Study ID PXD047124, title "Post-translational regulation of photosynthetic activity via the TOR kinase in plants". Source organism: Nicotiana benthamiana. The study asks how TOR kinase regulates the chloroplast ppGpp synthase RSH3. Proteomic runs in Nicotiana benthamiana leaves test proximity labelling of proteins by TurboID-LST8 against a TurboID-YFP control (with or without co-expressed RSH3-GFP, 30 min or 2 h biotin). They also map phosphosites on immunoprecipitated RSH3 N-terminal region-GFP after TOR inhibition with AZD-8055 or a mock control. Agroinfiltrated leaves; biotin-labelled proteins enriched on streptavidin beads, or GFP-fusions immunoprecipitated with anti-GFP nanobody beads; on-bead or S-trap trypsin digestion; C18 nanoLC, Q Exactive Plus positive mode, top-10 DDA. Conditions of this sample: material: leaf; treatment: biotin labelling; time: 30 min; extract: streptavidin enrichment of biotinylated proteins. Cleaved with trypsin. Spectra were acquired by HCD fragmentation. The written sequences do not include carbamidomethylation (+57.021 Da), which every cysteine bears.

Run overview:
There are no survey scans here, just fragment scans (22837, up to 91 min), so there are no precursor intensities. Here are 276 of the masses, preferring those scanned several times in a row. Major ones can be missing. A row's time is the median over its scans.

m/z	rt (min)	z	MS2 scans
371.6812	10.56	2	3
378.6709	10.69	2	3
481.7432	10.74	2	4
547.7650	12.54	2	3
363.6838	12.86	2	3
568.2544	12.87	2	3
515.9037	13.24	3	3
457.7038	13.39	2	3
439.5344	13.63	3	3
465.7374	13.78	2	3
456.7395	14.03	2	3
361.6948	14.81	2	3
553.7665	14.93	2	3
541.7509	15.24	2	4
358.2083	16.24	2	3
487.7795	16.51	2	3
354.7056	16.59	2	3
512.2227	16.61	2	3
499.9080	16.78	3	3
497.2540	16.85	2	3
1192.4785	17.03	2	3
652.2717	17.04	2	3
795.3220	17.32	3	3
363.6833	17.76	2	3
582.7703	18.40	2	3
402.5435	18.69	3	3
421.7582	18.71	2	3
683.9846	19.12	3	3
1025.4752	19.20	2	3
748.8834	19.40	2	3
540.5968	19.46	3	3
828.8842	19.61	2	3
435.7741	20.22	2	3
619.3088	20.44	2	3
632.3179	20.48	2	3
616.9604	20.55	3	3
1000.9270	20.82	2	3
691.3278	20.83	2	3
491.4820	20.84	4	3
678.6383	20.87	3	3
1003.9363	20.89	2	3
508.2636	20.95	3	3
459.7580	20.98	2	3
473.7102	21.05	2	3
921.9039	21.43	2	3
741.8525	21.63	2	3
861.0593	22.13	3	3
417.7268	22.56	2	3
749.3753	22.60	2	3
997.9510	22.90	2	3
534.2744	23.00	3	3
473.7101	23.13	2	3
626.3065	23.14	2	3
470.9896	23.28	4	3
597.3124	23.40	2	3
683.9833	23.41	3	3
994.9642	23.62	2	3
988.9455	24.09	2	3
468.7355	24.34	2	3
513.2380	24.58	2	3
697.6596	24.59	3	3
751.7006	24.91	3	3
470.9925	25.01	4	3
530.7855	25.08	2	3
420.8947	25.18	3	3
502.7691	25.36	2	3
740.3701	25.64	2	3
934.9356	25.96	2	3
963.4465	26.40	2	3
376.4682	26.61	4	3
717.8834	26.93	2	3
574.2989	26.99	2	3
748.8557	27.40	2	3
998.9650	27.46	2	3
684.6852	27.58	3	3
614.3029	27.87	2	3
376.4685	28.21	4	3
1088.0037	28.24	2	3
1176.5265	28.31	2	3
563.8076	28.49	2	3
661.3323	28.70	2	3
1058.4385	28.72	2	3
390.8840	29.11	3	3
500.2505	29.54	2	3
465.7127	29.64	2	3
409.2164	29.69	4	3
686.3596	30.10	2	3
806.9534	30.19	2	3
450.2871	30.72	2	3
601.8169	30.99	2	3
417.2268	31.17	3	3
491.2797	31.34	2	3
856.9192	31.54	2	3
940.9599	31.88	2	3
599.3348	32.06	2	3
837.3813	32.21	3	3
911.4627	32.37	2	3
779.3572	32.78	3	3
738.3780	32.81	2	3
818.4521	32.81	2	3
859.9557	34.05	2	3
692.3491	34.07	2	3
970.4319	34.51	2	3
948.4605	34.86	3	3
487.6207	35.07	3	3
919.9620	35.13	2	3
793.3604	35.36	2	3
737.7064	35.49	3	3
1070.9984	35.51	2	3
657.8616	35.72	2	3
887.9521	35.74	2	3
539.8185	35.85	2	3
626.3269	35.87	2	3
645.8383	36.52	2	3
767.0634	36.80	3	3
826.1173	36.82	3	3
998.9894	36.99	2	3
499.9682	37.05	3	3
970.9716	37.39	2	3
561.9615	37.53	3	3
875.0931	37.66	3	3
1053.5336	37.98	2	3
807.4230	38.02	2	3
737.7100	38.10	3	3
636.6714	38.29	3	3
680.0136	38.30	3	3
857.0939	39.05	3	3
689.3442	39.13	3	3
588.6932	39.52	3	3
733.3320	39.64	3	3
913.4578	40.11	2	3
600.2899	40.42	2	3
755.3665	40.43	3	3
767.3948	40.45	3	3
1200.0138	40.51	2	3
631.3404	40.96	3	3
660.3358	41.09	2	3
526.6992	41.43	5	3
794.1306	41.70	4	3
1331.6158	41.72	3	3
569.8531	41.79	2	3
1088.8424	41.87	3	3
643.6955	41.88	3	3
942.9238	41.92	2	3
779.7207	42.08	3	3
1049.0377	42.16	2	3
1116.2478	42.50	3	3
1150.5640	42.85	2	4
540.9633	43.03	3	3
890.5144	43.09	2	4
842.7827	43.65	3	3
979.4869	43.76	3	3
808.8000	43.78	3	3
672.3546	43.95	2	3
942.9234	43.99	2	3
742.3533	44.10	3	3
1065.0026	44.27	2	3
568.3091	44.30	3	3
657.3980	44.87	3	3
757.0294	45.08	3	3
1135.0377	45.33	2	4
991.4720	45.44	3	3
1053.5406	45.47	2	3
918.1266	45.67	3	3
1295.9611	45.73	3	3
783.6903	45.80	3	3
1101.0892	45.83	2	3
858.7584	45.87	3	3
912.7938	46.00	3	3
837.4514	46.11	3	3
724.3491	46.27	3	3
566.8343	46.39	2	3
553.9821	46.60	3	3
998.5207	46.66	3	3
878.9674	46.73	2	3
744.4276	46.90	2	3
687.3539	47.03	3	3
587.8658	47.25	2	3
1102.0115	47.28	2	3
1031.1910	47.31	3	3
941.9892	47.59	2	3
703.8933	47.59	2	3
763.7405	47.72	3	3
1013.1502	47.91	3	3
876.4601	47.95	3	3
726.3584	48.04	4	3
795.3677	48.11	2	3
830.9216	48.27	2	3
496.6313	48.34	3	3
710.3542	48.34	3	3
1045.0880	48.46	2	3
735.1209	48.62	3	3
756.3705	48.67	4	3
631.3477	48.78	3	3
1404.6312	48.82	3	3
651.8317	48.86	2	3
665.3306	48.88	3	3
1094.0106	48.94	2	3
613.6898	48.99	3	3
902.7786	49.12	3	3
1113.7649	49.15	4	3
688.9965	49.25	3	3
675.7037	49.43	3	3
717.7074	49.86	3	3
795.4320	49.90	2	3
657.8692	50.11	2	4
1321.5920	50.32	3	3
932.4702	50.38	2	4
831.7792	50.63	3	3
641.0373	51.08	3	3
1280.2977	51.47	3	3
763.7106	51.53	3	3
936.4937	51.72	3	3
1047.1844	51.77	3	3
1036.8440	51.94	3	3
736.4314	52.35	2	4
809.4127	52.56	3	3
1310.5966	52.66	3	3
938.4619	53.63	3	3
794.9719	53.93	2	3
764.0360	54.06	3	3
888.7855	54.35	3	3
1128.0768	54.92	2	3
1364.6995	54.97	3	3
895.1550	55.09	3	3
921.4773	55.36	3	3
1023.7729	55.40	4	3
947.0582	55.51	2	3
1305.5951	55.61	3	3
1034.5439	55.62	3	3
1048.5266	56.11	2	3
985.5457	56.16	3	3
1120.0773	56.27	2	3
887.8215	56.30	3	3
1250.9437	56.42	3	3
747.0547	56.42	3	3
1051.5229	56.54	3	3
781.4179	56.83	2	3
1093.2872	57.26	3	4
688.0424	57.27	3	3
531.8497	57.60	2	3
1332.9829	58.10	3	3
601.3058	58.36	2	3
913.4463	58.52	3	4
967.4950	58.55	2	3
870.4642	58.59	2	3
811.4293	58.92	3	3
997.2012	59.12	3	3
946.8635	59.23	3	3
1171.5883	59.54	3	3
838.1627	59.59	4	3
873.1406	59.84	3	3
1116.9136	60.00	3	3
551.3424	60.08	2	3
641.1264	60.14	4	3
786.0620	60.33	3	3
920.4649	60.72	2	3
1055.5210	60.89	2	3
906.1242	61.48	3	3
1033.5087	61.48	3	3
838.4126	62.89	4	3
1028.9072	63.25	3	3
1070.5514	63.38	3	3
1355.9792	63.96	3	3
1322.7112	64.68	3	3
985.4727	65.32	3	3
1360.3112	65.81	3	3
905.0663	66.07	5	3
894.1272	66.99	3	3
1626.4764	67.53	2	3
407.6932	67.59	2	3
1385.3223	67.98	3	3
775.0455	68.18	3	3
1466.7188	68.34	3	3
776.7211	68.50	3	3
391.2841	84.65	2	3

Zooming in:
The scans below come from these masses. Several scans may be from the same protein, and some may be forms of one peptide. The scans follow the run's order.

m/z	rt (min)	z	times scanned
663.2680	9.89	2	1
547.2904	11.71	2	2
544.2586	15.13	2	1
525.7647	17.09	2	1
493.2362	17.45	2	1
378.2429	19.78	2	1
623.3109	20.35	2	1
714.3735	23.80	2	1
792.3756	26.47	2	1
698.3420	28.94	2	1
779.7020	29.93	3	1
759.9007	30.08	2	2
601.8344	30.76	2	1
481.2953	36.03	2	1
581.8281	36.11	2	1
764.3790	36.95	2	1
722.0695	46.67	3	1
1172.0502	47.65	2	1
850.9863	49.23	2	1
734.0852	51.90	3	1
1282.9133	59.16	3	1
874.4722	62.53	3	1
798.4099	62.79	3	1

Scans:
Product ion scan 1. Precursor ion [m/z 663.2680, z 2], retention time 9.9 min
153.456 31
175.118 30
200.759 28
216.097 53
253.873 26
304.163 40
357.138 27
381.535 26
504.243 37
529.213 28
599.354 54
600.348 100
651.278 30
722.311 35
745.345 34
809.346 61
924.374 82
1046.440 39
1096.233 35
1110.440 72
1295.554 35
Call: TNGEDSAM[Oxidation]AEER (0.99)
Protein: Eukaryotic peptide chain release factor GTP-binding subunit ERF3A-like isoform X1 (LOC104229352, A0A1U7X1C8, Nicotiana sylvestris)
Labelled peaks: 175.118 [y1 +R]; 304.163 [y2 +E]; 504.243 [y4 +AE]; 651.278 [y5 +M[Oxidation]]; 722.311 [y6 +A]; 809.346 [y7 +S]; 924.374 [y8 +D]; 1110.440 [y10 +GE]; 216.097 [b2 +TN]; 745.345 [y7-CH4SO]; 1046.440 [y10-CH4SO]

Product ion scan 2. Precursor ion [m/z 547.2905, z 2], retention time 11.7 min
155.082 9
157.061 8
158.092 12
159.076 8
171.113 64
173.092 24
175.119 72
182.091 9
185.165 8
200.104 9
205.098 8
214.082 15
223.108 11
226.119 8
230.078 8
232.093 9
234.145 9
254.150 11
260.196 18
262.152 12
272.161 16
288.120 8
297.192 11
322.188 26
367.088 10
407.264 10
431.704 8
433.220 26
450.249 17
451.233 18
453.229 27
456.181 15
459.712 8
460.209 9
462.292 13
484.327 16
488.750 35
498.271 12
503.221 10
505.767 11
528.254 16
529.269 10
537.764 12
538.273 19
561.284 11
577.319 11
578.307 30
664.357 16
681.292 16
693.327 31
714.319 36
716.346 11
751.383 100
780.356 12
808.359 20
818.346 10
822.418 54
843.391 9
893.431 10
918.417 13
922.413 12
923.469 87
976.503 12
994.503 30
Call: VATASSDTTIK (0.99)
Protein: Protein transport protein SEC13 homolog B (LOC107777830, A0A1S3YMF9, Nicotiana tabacum)
Labelled peaks: 260.196 [y2 +IK]; 462.292 [y4 +TT]; 577.319 [y5 +D]; 664.357 [y6 +S]; 751.383 [y7 +S]; 822.418 [y8 +A]; 923.469 [y9 +T]; 994.503 [y10 +A]; 171.113 [b2 +VA]; 272.161 [b3 +T]; 453.229 [y9-H2O²⁺]; 976.503 [y10-H2O]; 488.750 [y10-H2O²⁺]; 254.150 [b3-H2O]; 155.082 [int(AT-H2O)]; 159.076 [int(AS)]; 173.092 [int(AT)]

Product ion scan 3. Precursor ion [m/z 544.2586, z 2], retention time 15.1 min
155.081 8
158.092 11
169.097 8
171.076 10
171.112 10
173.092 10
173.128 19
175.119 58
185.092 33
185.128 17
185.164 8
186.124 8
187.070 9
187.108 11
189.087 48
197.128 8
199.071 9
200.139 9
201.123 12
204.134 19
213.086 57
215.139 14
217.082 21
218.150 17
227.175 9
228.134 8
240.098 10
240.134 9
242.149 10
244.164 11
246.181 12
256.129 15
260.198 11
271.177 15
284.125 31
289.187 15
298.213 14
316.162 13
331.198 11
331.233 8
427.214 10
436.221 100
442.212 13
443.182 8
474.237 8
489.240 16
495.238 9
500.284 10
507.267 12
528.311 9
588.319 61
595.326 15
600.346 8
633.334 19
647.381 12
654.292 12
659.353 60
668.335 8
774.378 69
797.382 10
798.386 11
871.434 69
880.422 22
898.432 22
Call: DTPDAPAMAAK (0.99)
Protein: Dicarboxylate transporter 2.1, chloroplastic-like (LOC104224956, A0A1U7W8P1, Nicotiana sylvestris)
Labelled peaks: 218.150 [y2 +AK]; 289.187 [y3 +A]; 588.319 [y6 +PAM]; 659.353 [y7 +A]; 774.378 [y8 +D]; 871.434 [y9 +P]; 436.221 [y9²⁺]; 217.082 [b2 +DT]; 200.139 [y2-H2O]; 201.123 [y2-NH3]; 271.177 [y3-H2O]; 474.237 [y5-NH3]; 427.214 [y9-H2O²⁺]; 199.071 [b2-H2O]; 189.087 [a2]; 169.097 [int(AP)]; 185.092 [int(PD-CO)]; 187.070 [int(DA)]; 213.086 [int(PD)]; 240.134 [int(APA)]; 284.125 [int(PDA)]; 442.212 [int(PAMAA)]

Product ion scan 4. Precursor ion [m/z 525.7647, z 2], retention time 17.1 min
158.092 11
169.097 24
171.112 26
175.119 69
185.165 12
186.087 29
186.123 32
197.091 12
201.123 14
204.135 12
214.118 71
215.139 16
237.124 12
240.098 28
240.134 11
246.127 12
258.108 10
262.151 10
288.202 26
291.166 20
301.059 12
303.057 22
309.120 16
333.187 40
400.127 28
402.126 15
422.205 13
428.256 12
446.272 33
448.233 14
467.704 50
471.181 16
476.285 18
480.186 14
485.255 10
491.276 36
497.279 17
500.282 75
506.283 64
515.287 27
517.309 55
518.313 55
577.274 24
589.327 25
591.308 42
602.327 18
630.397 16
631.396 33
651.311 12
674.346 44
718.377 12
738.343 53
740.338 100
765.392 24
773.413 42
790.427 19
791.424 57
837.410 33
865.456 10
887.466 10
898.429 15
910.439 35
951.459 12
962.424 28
Call: VNVM[Oxidation]DTLSR (0.99)
Protein: 26S proteasome non-ATPase regulatory subunit 2 homolog (LOC104242380, A0A1U7Y8Z4, Nicotiana sylvestris)
Labelled peaks: 175.119 [y1 +R]; 262.151 [y2 +S]; 476.285 [y4 +TL]; 591.308 [y5 +D]; 738.343 [y6 +M[Oxidation]]; 837.410 [y7 +V]; 951.459 [y8 +N]; 214.118 [b2 +VN]; 158.092 [y1-NH3]; 674.346 [y6-CH4SO]; 773.413 [y7-CH4SO]; 197.091 [b2-NH3]; 186.123 [a2]

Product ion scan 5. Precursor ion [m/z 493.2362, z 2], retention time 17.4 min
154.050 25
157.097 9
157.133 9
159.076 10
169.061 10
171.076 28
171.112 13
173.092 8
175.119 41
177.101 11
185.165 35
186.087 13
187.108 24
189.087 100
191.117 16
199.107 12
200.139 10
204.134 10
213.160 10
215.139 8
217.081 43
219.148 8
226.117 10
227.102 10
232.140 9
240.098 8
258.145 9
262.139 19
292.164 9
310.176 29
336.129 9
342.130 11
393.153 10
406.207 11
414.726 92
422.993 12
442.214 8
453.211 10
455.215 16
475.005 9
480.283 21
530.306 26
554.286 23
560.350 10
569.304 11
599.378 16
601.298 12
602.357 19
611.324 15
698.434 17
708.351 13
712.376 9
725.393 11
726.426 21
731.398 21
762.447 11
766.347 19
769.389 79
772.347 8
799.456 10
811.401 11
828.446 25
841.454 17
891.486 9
Call: SEGTMGLYK (0.99)
Protein: Mitochondrial phosphate carrier protein 3, mitochondrial (LOC104246201, A0A1U7YLZ0, Nicotiana sylvestris)
Labelled peaks: 310.176 [y2 +YK]; 480.283 [y4 +GL]; 611.324 [y5 +M]; 712.376 [y6 +T]; 769.389 [y7 +G]; 217.081 [b2 +SE]; 292.164 [y2-H2O]; 189.087 [a2]

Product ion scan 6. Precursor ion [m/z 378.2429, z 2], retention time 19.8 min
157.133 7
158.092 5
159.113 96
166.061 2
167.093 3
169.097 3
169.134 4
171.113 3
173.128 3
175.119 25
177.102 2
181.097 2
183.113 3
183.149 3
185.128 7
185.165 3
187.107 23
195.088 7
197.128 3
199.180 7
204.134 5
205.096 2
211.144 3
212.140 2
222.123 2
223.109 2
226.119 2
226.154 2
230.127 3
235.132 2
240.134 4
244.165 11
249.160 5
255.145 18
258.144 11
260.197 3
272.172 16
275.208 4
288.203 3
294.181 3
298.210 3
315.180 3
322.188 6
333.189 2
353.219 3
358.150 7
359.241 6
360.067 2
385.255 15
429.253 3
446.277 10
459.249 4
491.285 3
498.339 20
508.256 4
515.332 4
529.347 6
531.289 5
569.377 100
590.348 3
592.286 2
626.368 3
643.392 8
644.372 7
Call: SVALIPR (0.95)
Protein: Nitrate reductase [NADH] 1 (NIA1, P11605, Nicotiana tabacum) (or a close relative)
Labelled peaks: 175.119 [y1 +R]; 272.172 [y2 +P]; 385.255 [y3 +I]; 498.339 [y4 +L]; 569.377 [y5 +A]; 187.107 [b2 +SV]; 258.144 [b3 +A]; 158.092 [y1-NH3]; 255.145 [y2-NH3]; 169.097 [b2-H2O]; 240.134 [b3-H2O]; 353.219 [b4-H2O]; 159.113 [a2]; 157.133 [int(AL-CO)]; 171.113 [int(VA)]; 183.149 [int(IP-CO)]; 185.128 [int(AL)]; 211.144 [int(IP)]; 298.210 [int(ALI)]

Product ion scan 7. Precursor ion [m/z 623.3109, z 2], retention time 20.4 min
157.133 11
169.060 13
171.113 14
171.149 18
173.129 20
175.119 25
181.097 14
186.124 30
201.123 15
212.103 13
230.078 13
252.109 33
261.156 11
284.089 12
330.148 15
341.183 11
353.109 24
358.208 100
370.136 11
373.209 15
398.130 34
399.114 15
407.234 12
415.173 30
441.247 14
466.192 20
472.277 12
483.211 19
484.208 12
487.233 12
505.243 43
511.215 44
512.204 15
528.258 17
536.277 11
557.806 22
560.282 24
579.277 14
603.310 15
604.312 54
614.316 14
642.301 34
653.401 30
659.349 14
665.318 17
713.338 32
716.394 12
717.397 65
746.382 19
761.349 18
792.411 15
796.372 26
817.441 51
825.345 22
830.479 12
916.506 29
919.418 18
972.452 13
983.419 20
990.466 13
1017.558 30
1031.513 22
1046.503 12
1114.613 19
Call: EGDNLLVM[Oxidation]PNK (0.99)
Protein: Eukaryotic peptide chain release factor GTP-binding subunit ERF3A-like isoform X1 (LOC104229352, A0A1U7X1C8, Nicotiana sylvestris)
Labelled peaks: 261.156 [y2 +NK]; 358.208 [y3 +P]; 505.243 [y4 +M[Oxidation]]; 604.312 [y5 +V]; 717.397 [y6 +L]; 830.479 [y7 +L]; 341.183 [y3-NH3]; 441.247 [y4-CH4SO]; 487.233 [y4-H2O]; 653.401 [y6-CH4SO]; 407.234 [y7-NH3²⁺]; 169.060 [b2-H2O]; 284.089 [b3-H2O]; 398.130 [b4-H2O]; 399.114 [b4-NH3]; 511.215 [b5-H2O]; 512.204 [b5-NH3]

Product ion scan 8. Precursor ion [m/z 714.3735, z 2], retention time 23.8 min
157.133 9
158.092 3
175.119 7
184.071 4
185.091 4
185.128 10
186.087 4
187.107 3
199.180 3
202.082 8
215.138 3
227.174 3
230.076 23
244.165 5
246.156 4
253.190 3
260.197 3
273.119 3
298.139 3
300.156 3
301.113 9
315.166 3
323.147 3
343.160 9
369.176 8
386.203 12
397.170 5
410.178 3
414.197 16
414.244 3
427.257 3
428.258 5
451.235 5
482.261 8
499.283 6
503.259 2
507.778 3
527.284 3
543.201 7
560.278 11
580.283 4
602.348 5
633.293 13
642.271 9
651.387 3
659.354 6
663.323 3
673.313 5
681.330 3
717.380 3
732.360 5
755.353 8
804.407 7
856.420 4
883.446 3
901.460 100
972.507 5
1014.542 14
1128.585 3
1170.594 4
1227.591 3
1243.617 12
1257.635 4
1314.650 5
Call: IAN[Deamidated]NLPSDQDVIK (0.98)
Protein: Glucan endo-1,3-beta-glucosidase, acidic isoform GI9-like (LOC104229886, A0A1U7WQQ4, Nicotiana sylvestris)
Labelled peaks: 260.197 [y2 +IK]; 602.348 [y5 +QDV]; 717.380 [y6 +D]; 804.407 [y7 +S]; 901.460 [y8 +P]; 451.235 [y8²⁺]; 1014.542 [y9 +L]; 507.778 [y9²⁺]; 1128.585 [y10 +N]; 1243.617 [y11 +N[Deamidated]]; 1314.650 [y12 +A]; 185.128 [b2 +IA]; 300.156 [b3 +N[Deamidated]]; 414.197 [b4 +N]; 527.284 [b5 +L]; 883.446 [y8-H2O]; 397.170 [b4-NH3]; 157.133 [a2]; 386.203 [a4]; 499.283 [a5]; 185.091 [int(PS)]; 202.082 [int(N[Deamidated]N-CO)]; 230.076 [int(N[Deamidated]N)]; 301.113 [int(AN[Deamidated]N)]; 343.160 [int(N[Deamidated]NL)]; 543.201 [int(PSDQD)]; 642.271 [int(PSDQDV)]

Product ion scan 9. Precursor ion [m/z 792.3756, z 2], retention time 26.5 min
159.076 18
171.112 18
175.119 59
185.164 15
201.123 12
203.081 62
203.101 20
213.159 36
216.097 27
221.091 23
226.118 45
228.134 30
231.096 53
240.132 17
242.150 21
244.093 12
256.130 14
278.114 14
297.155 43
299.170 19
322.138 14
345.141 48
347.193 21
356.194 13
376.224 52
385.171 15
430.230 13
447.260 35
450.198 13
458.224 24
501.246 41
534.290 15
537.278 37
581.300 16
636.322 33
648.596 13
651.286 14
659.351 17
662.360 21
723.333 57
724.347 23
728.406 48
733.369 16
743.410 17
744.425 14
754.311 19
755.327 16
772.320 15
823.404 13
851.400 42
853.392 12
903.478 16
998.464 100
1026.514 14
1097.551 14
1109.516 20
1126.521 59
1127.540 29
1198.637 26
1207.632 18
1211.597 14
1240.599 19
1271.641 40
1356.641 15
Call: TENLQFQADSFQR (0.99)
Protein: Vesicle-associated membrane protein 727 (LOC104220162, A0A1U7W3T1, Nicotiana sylvestris)
Labelled peaks: 175.119 [y1 +R]; 537.278 [y4 +SFQ]; 723.333 [y6 +AD]; 851.400 [y7 +Q]; 998.464 [y8 +F]; 1126.521 [y9 +Q]; 231.096 [b2 +TE]; 345.141 [b3 +N]; 458.224 [b4 +L]; 1109.516 [y9-NH3]; 203.101 [a2]; 430.230 [a4]; 356.194 [int(NLQ)]

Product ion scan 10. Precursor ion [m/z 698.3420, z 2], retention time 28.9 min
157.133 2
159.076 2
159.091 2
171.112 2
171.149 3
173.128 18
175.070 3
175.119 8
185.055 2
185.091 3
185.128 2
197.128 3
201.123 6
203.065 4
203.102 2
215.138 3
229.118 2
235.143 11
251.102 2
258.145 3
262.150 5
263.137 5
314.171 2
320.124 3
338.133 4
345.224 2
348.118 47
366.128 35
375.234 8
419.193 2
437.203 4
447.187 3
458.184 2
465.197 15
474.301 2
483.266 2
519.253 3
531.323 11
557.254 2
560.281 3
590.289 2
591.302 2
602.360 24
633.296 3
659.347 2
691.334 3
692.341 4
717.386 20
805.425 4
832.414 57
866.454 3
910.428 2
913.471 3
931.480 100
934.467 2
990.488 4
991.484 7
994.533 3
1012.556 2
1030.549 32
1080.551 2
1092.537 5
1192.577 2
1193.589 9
Call: DSYVVDDAGVLSR (0.99)
Protein: UPF0603 protein At1g54780, chloroplastic (LOC104223792, A0A1U7W4S0, Nicotiana sylvestris)
Labelled peaks: 175.119 [y1 +R]; 262.150 [y2 +S]; 375.234 [y3 +L]; 474.301 [y4 +V]; 531.323 [y5 +G]; 602.360 [y6 +A]; 717.386 [y7 +D]; 832.414 [y8 +D]; 931.480 [y9 +V]; 1030.549 [y10 +V]; 203.065 [b2 +DS]; 366.128 [b3 +Y]; 465.197 [b4 +V]; 913.471 [y9-H2O]; 185.055 [b2-H2O]; 348.118 [b3-H2O]; 447.187 [b4-H2O]; 175.070 [a2]; 338.133 [a3]; 437.203 [a4]; 173.128 [int(LS-CO)]; 201.123 [int(LS)]; 235.143 [int(YV-CO)]; 251.102 [int(SY)]; 263.137 [int(YV)]; 314.171 [int(VVD)]

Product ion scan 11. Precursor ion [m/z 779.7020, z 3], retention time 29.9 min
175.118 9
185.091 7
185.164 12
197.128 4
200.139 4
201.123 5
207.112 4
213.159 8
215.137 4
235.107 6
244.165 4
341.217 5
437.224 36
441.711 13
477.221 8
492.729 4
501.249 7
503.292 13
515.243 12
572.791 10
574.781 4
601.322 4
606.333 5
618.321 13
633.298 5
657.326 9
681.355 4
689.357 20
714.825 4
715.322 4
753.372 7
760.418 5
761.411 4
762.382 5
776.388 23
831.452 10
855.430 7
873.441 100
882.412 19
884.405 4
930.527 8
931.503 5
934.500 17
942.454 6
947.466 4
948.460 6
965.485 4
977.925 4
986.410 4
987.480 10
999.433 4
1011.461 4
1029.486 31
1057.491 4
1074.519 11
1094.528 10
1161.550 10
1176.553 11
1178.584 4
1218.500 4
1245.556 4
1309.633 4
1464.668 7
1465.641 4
Call: VLHQQM[Oxidation]EFFSSNPSADTLNR (0.98)
Protein: Vesicle-associated membrane protein 714 isoform X1 (LOC104237012, A0A1U7XR09, Nicotiana sylvestris)
Labelled peaks: 175.118 [y1 +R]; 503.292 [y4 +TLN]; 618.321 [y5 +D]; 689.357 [y6 +A]; 776.388 [y7 +S]; 873.441 [y8 +P]; 437.224 [y8²⁺]; 987.480 [y9 +N]; 1074.519 [y10 +S]; 1161.550 [y11 +S]; 213.159 [b2 +VL]; 606.333 [b5 +HQQ]; 753.372 [b6 +M[Oxidation]]; 882.412 [b7 +E]; 441.711 [b7²⁺]; 1029.486 [b8 +F]; 515.243 [b8²⁺]; 1176.553 [b9 +F]; 1464.668 [b12 +SSN]; 855.430 [y8-H2O]; 1057.491 [y10-NH3]; 965.485 [b8-CH4SO]; 1011.461 [b8-H2O]; 1245.556 [b10-H2O]; 185.164 [a2]; 185.091 [int(PS)]; 197.128 [int(TL-H2O)]; 207.112 [int(FS-CO)]; 215.137 [int(TL)]; 235.107 [int(FS)]

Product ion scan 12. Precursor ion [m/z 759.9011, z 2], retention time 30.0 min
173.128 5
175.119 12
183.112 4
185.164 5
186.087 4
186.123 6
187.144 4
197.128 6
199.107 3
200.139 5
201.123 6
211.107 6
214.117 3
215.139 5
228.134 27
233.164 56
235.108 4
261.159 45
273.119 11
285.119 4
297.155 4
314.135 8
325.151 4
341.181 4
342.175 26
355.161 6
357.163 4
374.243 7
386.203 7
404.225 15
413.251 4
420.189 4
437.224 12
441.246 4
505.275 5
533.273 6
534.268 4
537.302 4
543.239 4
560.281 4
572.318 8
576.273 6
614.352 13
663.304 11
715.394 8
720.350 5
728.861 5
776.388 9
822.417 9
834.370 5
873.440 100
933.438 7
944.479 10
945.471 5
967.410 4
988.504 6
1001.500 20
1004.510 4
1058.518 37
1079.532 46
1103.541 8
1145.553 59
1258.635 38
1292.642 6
Call: FILSGGAPLSGDTQR (0.99)
Protein: Long chain acyl-CoA synthetase 9, chloroplastic-like (LOC107799429, A0A1S4AN21, Nicotiana tabacum)
Labelled peaks: 175.119 [y1 +R]; 404.225 [y3 +TQ]; 576.273 [y5 +GD]; 663.304 [y6 +S]; 776.388 [y7 +L]; 873.440 [y8 +P]; 437.224 [y8²⁺]; 944.479 [y9 +A]; 1001.500 [y10 +G]; 1058.518 [y11 +G]; 1145.553 [y12 +S]; 1258.635 [y13 +L]; 261.159 [b2 +FI]; 374.243 [b3 +L]; 233.164 [a2]; 173.128 [int(LS-CO)]; 183.112 [int(LS-H2O)]; 186.087 [int(GGA)]; 201.123 [int(LS)]; 273.119 [int(SGGA)]

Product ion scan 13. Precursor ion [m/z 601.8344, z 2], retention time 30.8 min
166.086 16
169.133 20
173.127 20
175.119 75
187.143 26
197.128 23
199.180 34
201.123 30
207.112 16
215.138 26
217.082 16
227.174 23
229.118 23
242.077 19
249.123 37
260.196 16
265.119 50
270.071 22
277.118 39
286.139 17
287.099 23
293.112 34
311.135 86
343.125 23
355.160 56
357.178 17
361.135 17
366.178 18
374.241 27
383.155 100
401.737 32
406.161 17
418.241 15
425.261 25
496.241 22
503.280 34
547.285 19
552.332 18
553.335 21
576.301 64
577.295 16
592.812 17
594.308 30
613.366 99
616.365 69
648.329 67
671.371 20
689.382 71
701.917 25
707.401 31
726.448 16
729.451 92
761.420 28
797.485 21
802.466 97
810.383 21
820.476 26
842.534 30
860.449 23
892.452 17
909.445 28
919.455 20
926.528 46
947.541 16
Call: GSDTLLLENLK (0.99)
Protein: Uncharacterized protein LOC104242978 (LOC104242978, A0A1U7XWJ4, Nicotiana sylvestris)
Labelled peaks: 260.196 [y2 +LK]; 374.241 [y3 +N]; 503.280 [y4 +E]; 616.365 [y5 +L]; 729.451 [y6 +L]; 842.534 [y7 +L]; 361.135 [b4]; 242.077 [b3-H2O]; 343.125 [b4-H2O]

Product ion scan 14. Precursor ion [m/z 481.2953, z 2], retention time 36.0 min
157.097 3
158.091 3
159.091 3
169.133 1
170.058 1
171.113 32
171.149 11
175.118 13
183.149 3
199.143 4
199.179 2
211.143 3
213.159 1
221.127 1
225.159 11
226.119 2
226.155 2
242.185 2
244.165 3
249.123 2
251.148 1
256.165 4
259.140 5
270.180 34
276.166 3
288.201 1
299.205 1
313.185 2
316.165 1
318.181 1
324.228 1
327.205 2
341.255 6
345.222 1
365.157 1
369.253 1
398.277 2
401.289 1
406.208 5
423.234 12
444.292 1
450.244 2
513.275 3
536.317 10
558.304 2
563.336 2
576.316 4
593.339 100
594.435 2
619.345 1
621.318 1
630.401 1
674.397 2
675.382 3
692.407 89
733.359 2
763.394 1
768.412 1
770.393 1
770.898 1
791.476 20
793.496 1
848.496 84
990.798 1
Call: IGVVGLFTR (0.99)
Protein: Mitochondrial phosphate carrier protein 3, mitochondrial (LOC104246201, A0A1U7YLZ0, Nicotiana sylvestris)
Labelled peaks: 175.118 [y1 +R]; 276.166 [y2 +T]; 423.234 [y3 +F]; 536.317 [y4 +L]; 593.339 [y5 +G]; 692.407 [y6 +V]; 791.476 [y7 +V]; 848.496 [y8 +G]; 171.113 [b2 +IG]; 270.180 [b3 +V]; 158.091 [y1-NH3]; 259.140 [y2-NH3]; 406.208 [y3-NH3]; 576.316 [y5-NH3]; 674.397 [y6-H2O]; 675.382 [y6-NH3]; 242.185 [a3]; 157.097 [int(GV)]; 171.149 [int(VV-CO)]; 199.143 [int(VV)]; 221.127 [int(FT-CO)]; 249.123 [int(FT)]; 256.165 [int(GVV)]; 313.185 [int(GVVG)]; 318.181 [int(GLF)]

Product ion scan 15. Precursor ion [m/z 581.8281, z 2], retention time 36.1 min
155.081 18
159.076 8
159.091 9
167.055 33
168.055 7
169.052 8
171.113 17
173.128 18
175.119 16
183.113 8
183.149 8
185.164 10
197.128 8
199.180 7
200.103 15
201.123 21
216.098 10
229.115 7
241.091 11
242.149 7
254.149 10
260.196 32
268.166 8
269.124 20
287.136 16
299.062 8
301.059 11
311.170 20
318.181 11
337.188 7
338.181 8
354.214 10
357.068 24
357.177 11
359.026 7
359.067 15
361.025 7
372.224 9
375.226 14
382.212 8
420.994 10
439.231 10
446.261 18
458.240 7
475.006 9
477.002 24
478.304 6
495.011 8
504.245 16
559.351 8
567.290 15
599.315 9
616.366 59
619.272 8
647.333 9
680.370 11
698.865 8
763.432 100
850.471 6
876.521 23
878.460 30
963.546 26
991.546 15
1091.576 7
Call: AGASLFGIADLK (0.99)
Protein: Uncharacterized protein LOC107767031 (LOC107767031, A0A1S3XNA9, Nicotiana tabacum)
Labelled peaks: 260.196 [y2 +LK]; 375.226 [y3 +D]; 446.261 [y4 +A]; 559.351 [y5 +I]; 616.366 [y6 +G]; 763.432 [y7 +F]; 876.521 [y8 +L]; 963.546 [y9 +S]; 200.103 [b3 +AGA]; 287.136 [b4 +S]; 269.124 [b4-H2O]; 382.212 [b5-H2O]; 216.098 [int(GAS)]; 242.149 [int(GIA)]; 318.181 [int(LFG)]; 357.177 [int(GIAD)]

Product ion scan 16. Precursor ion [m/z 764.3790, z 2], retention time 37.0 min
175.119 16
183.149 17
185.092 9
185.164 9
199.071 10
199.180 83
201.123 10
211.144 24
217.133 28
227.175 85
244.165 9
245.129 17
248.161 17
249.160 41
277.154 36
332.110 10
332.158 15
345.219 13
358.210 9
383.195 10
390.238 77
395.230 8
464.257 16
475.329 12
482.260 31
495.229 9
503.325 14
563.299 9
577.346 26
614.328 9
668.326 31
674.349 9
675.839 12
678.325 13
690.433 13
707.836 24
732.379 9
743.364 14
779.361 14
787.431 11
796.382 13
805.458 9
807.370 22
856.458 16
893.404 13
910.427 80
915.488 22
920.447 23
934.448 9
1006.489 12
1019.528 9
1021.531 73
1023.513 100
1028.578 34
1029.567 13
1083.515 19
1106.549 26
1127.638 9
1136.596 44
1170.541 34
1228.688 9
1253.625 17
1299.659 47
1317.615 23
Call: IPFSYLEDIQM[Oxidation]R (0.99)
Protein: Vesicle-associated membrane protein 714 isoform X1 (LOC104237012, A0A1U7XR09, Nicotiana sylvestris)
Labelled peaks: 175.119 [y1 +R]; 563.299 [y4 +IQM[Oxidation]]; 678.325 [y5 +D]; 807.370 [y6 +E]; 920.447 [y7 +L]; 1083.515 [y8 +Y]; 1170.541 [y9 +S]; 1317.615 [y10 +F]; 707.836 [y11²⁺ +P]; 211.144 [b2 +IP]; 358.210 [b3 +F]; 614.328 [y5-CH4SO]; 743.364 [y6-CH4SO]; 856.458 [y7-CH4SO]; 1106.549 [y9-CH4SO]; 1253.625 [y10-CH4SO]; 675.839 [y11-CH4SO²⁺]; 183.149 [a2]; 732.379 [p-CH4SO²⁺]
Probable second peptide in the scan: LLYLLNQGESFTK [z=2] - 227.175 [b2]; 248.161 [y2]; 390.238 [b3]; 395.230 [y3]; 482.260 [y4]; 503.325 [b4]; 668.326 [y6]; 796.382 [y7]; 910.427 [y8]; 1023.513 [y9]; 1136.596 [y10]; 1299.659 [y11]

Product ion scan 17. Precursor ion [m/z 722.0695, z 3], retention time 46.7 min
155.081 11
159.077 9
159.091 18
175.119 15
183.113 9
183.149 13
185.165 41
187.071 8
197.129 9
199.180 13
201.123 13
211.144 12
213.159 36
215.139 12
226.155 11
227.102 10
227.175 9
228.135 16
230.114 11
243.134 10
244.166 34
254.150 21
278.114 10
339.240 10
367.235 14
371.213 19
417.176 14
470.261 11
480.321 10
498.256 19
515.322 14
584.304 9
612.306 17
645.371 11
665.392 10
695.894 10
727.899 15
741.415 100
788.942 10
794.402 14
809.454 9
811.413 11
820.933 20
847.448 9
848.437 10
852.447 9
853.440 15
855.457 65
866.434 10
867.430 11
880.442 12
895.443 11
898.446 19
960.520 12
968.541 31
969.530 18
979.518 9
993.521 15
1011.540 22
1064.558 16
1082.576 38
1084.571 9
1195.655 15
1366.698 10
Call: GPVLLTDDSLALLNPETGLPK picked at isotope +1 (0.99)
Protein: Diphosphomevalonate decarboxylase (NbMVD1a, A0A0H5AWE2, Nicotiana benthamiana)
Labelled peaks: 244.166 [y2 +PK]; 515.322 [y5 +TGL]; 741.415 [y7 +PE]; 371.213 [y7²⁺]; 855.457 [y8 +N]; 968.541 [y9 +L]; 155.081 [b2 +GP]; 254.150 [b3 +V]; 367.235 [b4 +L]; 480.321 [b5 +L]; 811.413 [b8 +TDD]; 898.446 [b9 +S]; 1011.540 [b10 +L]; 1082.576 [b11 +A]; 1195.655 [b12 +L]; 339.240 [y3-H2O]; 880.442 [b9-H2O]; 993.521 [b10-H2O]; 1064.558 [b11-H2O]; 226.155 [a3]; 159.077 [int(TG)]; 183.113 [int(SL-H2O)]; 183.149 [int(LP-CO)]; 185.165 [int(VL-CO)]; 197.129 [int(PV)]; 199.180 [int(LL-CO)]; 201.123 [int(SL)]; 211.144 [int(LP)]; 213.159 [int(VL)]; 215.139 [int(LT)]; 227.102 [int(PE)]; 227.175 [int(LL)]; 228.135 [int(LN)]; 498.256 [int(PETGL)]

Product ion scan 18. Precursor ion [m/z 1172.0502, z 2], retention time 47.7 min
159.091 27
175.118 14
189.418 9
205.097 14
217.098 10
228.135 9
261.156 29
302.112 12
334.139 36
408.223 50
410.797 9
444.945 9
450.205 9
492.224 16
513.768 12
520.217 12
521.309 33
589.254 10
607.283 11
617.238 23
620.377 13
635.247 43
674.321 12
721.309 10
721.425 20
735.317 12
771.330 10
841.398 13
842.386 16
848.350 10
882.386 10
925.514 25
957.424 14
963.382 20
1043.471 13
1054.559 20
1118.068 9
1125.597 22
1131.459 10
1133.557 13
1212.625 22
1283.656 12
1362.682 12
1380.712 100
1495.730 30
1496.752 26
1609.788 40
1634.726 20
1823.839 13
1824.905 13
Call: FGEWDVNDPASAEGFTVIFNK (0.99)
Protein: RPM1-interacting protein 4 isoform X1 (LOC107787733, A0A1S3ZJY6, Nicotiana tabacum)
Labelled peaks: 261.156 [y2 +NK]; 408.223 [y3 +F]; 521.309 [y4 +I]; 620.377 [y5 +V]; 721.425 [y6 +T]; 925.514 [y8 +GF]; 1054.559 [y9 +E]; 1125.597 [y10 +A]; 1212.625 [y11 +S]; 1283.656 [y12 +A]; 1380.712 [y13 +P]; 1495.730 [y14 +D]; 1609.788 [y15 +N]; 205.097 [b2 +FG]; 334.139 [b3 +E]; 520.217 [b4 +W]; 635.247 [b5 +D]; 848.350 [b7 +VN]; 963.382 [b8 +D]; 1131.459 [b10 +PA]; 617.238 [b5-H2O]; 492.224 [a4]; 302.112 [int(WD)]; 159.091 [imm(W)]

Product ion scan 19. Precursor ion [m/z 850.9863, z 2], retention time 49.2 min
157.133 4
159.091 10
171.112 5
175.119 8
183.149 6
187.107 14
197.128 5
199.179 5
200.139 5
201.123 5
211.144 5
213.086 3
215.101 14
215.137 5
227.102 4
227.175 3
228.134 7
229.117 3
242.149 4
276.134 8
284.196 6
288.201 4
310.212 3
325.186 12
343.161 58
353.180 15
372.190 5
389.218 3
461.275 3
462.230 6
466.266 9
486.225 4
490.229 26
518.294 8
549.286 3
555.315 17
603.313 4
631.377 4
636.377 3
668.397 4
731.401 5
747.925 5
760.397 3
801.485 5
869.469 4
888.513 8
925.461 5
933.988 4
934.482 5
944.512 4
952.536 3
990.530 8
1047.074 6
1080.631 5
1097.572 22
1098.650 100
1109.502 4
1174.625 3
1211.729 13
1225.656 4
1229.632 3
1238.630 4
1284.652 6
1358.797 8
Call: DVQFLPISGLLGSNLK (0.99)
Protein: Eukaryotic peptide chain release factor GTP-binding subunit ERF3A-like isoform X1 (LOC104229352, A0A1U7X1C8, Nicotiana sylvestris)
Labelled peaks: 461.275 [y4]; 518.294 [y5 +G]; 631.377 [y6 +L]; 801.485 [y8 +GL]; 888.513 [y9 +S]; 1098.650 [y11 +PI]; 1211.729 [y12 +L]; 1358.797 [y13 +F]; 215.101 [b2 +DV]; 343.161 [b3 +Q]; 490.229 [b4 +F]; 603.313 [b5 +L]; 1080.631 [y11-H2O]; 187.107 [a2]; 462.230 [a4]; 171.112 [int(GL)]; 183.149 [int(LP-CO)]; 199.179 [int(LL-CO)]; 200.139 [int(VQ-CO)]; 201.123 [int(IS)]; 211.144 [int(LP)]; 227.175 [int(LL)]; 228.134 [int(VQ)]; 276.134 [int(QF)]; 284.196 [int(GLL)]; 372.190 [int(LGSN)]; 389.218 [int(QFL)]

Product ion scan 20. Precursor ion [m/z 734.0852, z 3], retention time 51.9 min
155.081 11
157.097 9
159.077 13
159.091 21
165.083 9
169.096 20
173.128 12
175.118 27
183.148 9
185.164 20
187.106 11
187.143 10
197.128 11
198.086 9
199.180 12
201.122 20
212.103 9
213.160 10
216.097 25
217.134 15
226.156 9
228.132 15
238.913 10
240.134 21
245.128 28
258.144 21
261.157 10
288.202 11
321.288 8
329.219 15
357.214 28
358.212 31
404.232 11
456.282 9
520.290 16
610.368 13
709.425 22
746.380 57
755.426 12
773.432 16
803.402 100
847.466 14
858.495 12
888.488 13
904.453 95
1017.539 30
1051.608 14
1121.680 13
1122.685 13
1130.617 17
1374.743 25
Call: VSAVVTLGVPFLLTGPETFPR (0.99)
Protein: Epoxide hydrolase (EH1.1, T1VY78, Nicotiana benthamiana)
Labelled peaks: 175.118 [y1 +R]; 520.290 [y4 +TFP]; 746.380 [y6 +PE]; 803.402 [y7 +G]; 904.453 [y8 +T]; 1017.539 [y9 +L]; 1130.617 [y10 +L]; 1374.743 [y12 +PF]; 187.106 [b2 +VS]; 258.144 [b3 +A]; 357.214 [b4 +V]; 456.282 [b5 +V]; 169.096 [b2-H2O]; 240.134 [b3-H2O]; 709.425 [b8-H2O]; 329.219 [a4]; 155.081 [int(GP)]; 157.097 [int(GV)]; 159.077 [int(SA)]; 173.128 [int(VT-CO)]; 197.128 [int(VP)]; 201.122 [int(VT)]; 217.134 [int(PF-CO)]; 245.128 [int(PF)]; 261.157 [int(FL)]; 358.212 [int(PFL)]

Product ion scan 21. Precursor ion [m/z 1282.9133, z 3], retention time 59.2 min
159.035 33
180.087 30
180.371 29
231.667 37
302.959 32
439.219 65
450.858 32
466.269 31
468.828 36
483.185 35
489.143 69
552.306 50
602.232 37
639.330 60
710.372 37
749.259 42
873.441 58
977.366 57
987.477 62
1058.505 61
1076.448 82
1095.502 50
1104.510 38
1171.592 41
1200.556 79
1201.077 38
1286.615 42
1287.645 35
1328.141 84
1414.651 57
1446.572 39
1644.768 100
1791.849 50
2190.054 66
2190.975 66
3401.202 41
Call: DDEEIM[Oxidation]DLVDPSAPLPDWFTEQDLANYASLYEK picked at isotope +1 (0.90)
Protein: Epoxide hydrolase (EH1.1, T1VY78, Nicotiana benthamiana)
Labelled peaks: 439.219 [y3 +YEK]; 552.306 [y4 +L]; 639.330 [y5 +S]; 710.372 [y6 +A]; 873.441 [y7 +Y]; 987.477 [y8 +N]; 1058.505 [y9 +A]; 1171.592 [y10 +L]; 1286.615 [y11 +D]; 1644.768 [y14 +TEQ]; 1791.849 [y15 +F]; 1095.502 [y18²⁺ +PDW]; 1200.556 [y20²⁺ +PL]; 1328.141 [y23²⁺ +PSA]; 489.143 [b4]; 602.232 [b5 +I]; 749.259 [b6 +M[Oxidation]]; 977.366 [b8 +DL]; 1076.448 [b9 +V]; 1446.572 [b13]

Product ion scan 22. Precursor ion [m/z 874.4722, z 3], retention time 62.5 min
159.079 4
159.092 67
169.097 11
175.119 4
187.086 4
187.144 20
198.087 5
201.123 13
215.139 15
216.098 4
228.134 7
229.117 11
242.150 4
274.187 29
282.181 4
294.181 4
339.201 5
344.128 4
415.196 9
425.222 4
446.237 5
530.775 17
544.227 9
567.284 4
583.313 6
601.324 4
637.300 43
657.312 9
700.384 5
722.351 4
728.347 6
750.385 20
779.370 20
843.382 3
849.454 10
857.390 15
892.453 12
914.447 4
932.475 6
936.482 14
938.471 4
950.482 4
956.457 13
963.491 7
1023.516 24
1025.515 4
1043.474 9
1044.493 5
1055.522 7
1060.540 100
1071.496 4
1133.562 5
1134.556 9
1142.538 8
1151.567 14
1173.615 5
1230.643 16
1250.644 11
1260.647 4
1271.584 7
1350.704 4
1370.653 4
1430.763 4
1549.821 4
Call: TILDSAVSYLQSLGIPAIGFEGDVR (0.90)
Protein: 2,4-dienoyl-CoA reductase [(3E)-enoyl-CoA-producing] (LOC104219422, A0A1U7VTZ2, Nicotiana sylvestris)
Labelled peaks: 175.119 [y1 +R]; 274.187 [y2 +V]; 446.237 [y4 +GD]; 722.351 [y6 +FE]; 779.370 [y7 +G]; 892.453 [y8 +I]; 963.491 [y9 +A]; 1060.540 [y10 +P]; 530.775 [y10²⁺]; 1230.643 [y12 +GI]; 1430.763 [y14 +SL]; 215.139 [b2 +TI]; 601.324 [b6]; 700.384 [b7 +V]; 950.482 [b9 +SY]; 583.313 [b6-H2O]; 932.475 [b9-H2O]; 187.144 [a2]; 242.150 [int(AIG)]; 282.181 [int(IPA)]; 339.201 [int(GIPA)]
Probable second peptide in the scan: DIWPSTEEIAEVVQSSVLPDMFK [z=3] - 229.117 [b2]; 294.181 [y2]; 415.196 [b3]; 425.222 [y3]; 637.300 [y5]; 750.385 [y6]; 849.454 [y7]; 936.482 [y8]; 1023.516 [y9]; 1071.496 [b9]; 1142.538 [b10]; 1250.644 [y11]; 1271.584 [b11]; 1370.653 [b12]

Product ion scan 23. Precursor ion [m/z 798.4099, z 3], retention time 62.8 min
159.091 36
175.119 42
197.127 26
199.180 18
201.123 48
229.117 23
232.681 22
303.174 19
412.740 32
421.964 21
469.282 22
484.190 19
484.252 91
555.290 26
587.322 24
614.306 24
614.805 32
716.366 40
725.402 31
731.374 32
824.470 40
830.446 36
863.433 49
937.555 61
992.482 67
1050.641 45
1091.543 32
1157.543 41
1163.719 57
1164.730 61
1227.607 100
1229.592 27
Call: GVLDGLGEAAIGTFVEFENAVQR picked at isotope +1 (0.90)
Protein: Exocyst subunit Exo70 family protein (LOC104236432, A0A1U7X963, Nicotiana sylvestris)
Labelled peaks: 175.119 [y1 +R]; 303.174 [y2 +Q]; 587.322 [y5 +NAV]; 716.366 [y6 +E]; 863.433 [y7 +F]; 992.482 [y8 +E]; 1091.543 [y9 +V]

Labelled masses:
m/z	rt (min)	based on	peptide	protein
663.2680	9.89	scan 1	TNGEDSAM[Oxidation]AEER	Eukaryotic peptide chain release factor GTP-binding subunit ERF3A-like isoform X1 (A0A1U7X1C8)
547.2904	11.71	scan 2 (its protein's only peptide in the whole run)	VATASSDTTIK	Protein transport protein SEC13 homolog B (A0A1S3YMF9) (rests on one peptide)
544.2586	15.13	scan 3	DTPDAPAMAAK	Dicarboxylate transporter 2.1, chloroplastic-like (A0A1U7W8P1)
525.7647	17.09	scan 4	VNVM[Oxidation]DTLSR	26S proteasome non-ATPase regulatory subunit 2 homolog (A0A1U7Y8Z4)
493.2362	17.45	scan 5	SEGTMGLYK	Mitochondrial phosphate carrier protein 3, mitochondrial (A0A1U7YLZ0)
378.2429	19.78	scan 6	SVALIPR	NIA1 (or a close relative)
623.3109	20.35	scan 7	EGDNLLVM[Oxidation]PNK	Eukaryotic peptide chain release factor GTP-binding subunit ERF3A-like isoform X1 (A0A1U7X1C8)
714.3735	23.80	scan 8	IAN[Deamidated]NLPSDQDVIK	Glucan endo-1,3-beta-glucosidase, acidic isoform GI9-like (A0A1U7WQQ4)
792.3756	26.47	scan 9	TENLQFQADSFQR	Vesicle-associated membrane protein 727 (A0A1U7W3T1)
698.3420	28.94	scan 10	DSYVVDDAGVLSR	UPF0603 protein At1g54780, chloroplastic (A0A1U7W4S0)
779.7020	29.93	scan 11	VLHQQM[Oxidation]EFFSSNPSADTLNR	Vesicle-associated membrane protein 714 isoform X1 (A0A1U7XR09)
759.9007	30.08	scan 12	FILSGGAPLSGDTQR	Long chain acyl-CoA synthetase 9, chloroplastic-like (A0A1S4AN21)
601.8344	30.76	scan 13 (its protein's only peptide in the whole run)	GSDTLLLENLK	Uncharacterized protein LOC104242978 (A0A1U7XWJ4) (rests on one peptide)
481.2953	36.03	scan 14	IGVVGLFTR	Mitochondrial phosphate carrier protein 3, mitochondrial (A0A1U7YLZ0)
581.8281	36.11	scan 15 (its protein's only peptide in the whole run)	AGASLFGIADLK	Uncharacterized protein LOC107767031 (A0A1S3XNA9) (rests on one peptide)
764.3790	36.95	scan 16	IPFSYLEDIQM[Oxidation]R	Vesicle-associated membrane protein 714 isoform X1 (A0A1U7XR09)
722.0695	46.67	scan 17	GPVLLTDDSLALLNPETGLPK picked at isotope +1	NbMVD1a
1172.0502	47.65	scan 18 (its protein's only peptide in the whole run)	FGEWDVNDPASAEGFTVIFNK	RPM1-interacting protein 4 isoform X1 (A0A1S3ZJY6) (rests on one peptide)
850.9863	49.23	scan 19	DVQFLPISGLLGSNLK	Eukaryotic peptide chain release factor GTP-binding subunit ERF3A-like isoform X1 (A0A1U7X1C8)
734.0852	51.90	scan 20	VSAVVTLGVPFLLTGPETFPR	EH1.1
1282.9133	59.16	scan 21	DDEEIM[Oxidation]DLVDPSAPLPDWFTEQDLANYASLYEK picked at isotope +1	EH1.1
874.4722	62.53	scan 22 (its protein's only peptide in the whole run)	TILDSAVSYLQSLGIPAIGFEGDVR	2,4-dienoyl-CoA reductase [(3E)-enoyl-CoA-producing] (A0A1U7VTZ2) (rests on one peptide)
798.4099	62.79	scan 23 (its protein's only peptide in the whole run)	GVLDGLGEAAIGTFVEFENAVQR picked at isotope +1	Exocyst subunit Exo70 family protein (A0A1U7X963) (rests on one peptide)

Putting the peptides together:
- Scans 1, 7 and 19: 3 peptides of Eukaryotic peptide chain release factor GTP-binding subunit ERF3A-like isoform X1 (LOC104229352, A0A1U7X1C8, Nicotiana sylvestris). These scans cover residues 38-49, 285-300 and 360-370 of its 535 residues.
- Scans 5 and 14: 2 peptides of Mitochondrial phosphate carrier protein 3, mitochondrial (LOC104246201, A0A1U7YLZ0, Nicotiana sylvestris). These scans cover residues 214-222 and 310-318 of its 366 residues.
- Scans 11 and 16: 2 peptides of Vesicle-associated membrane protein 714 isoform X1 (LOC104237012, A0A1U7XR09, Nicotiana sylvestris). These scans cover residues 75-86 and 110-129 of its 220 residues.
- Scans 20 and 21: 2 peptides of Epoxide hydrolase (EH1.1, T1VY78, Nicotiana benthamiana). These scans cover residues 118-138 and 186-218 of its 311 residues.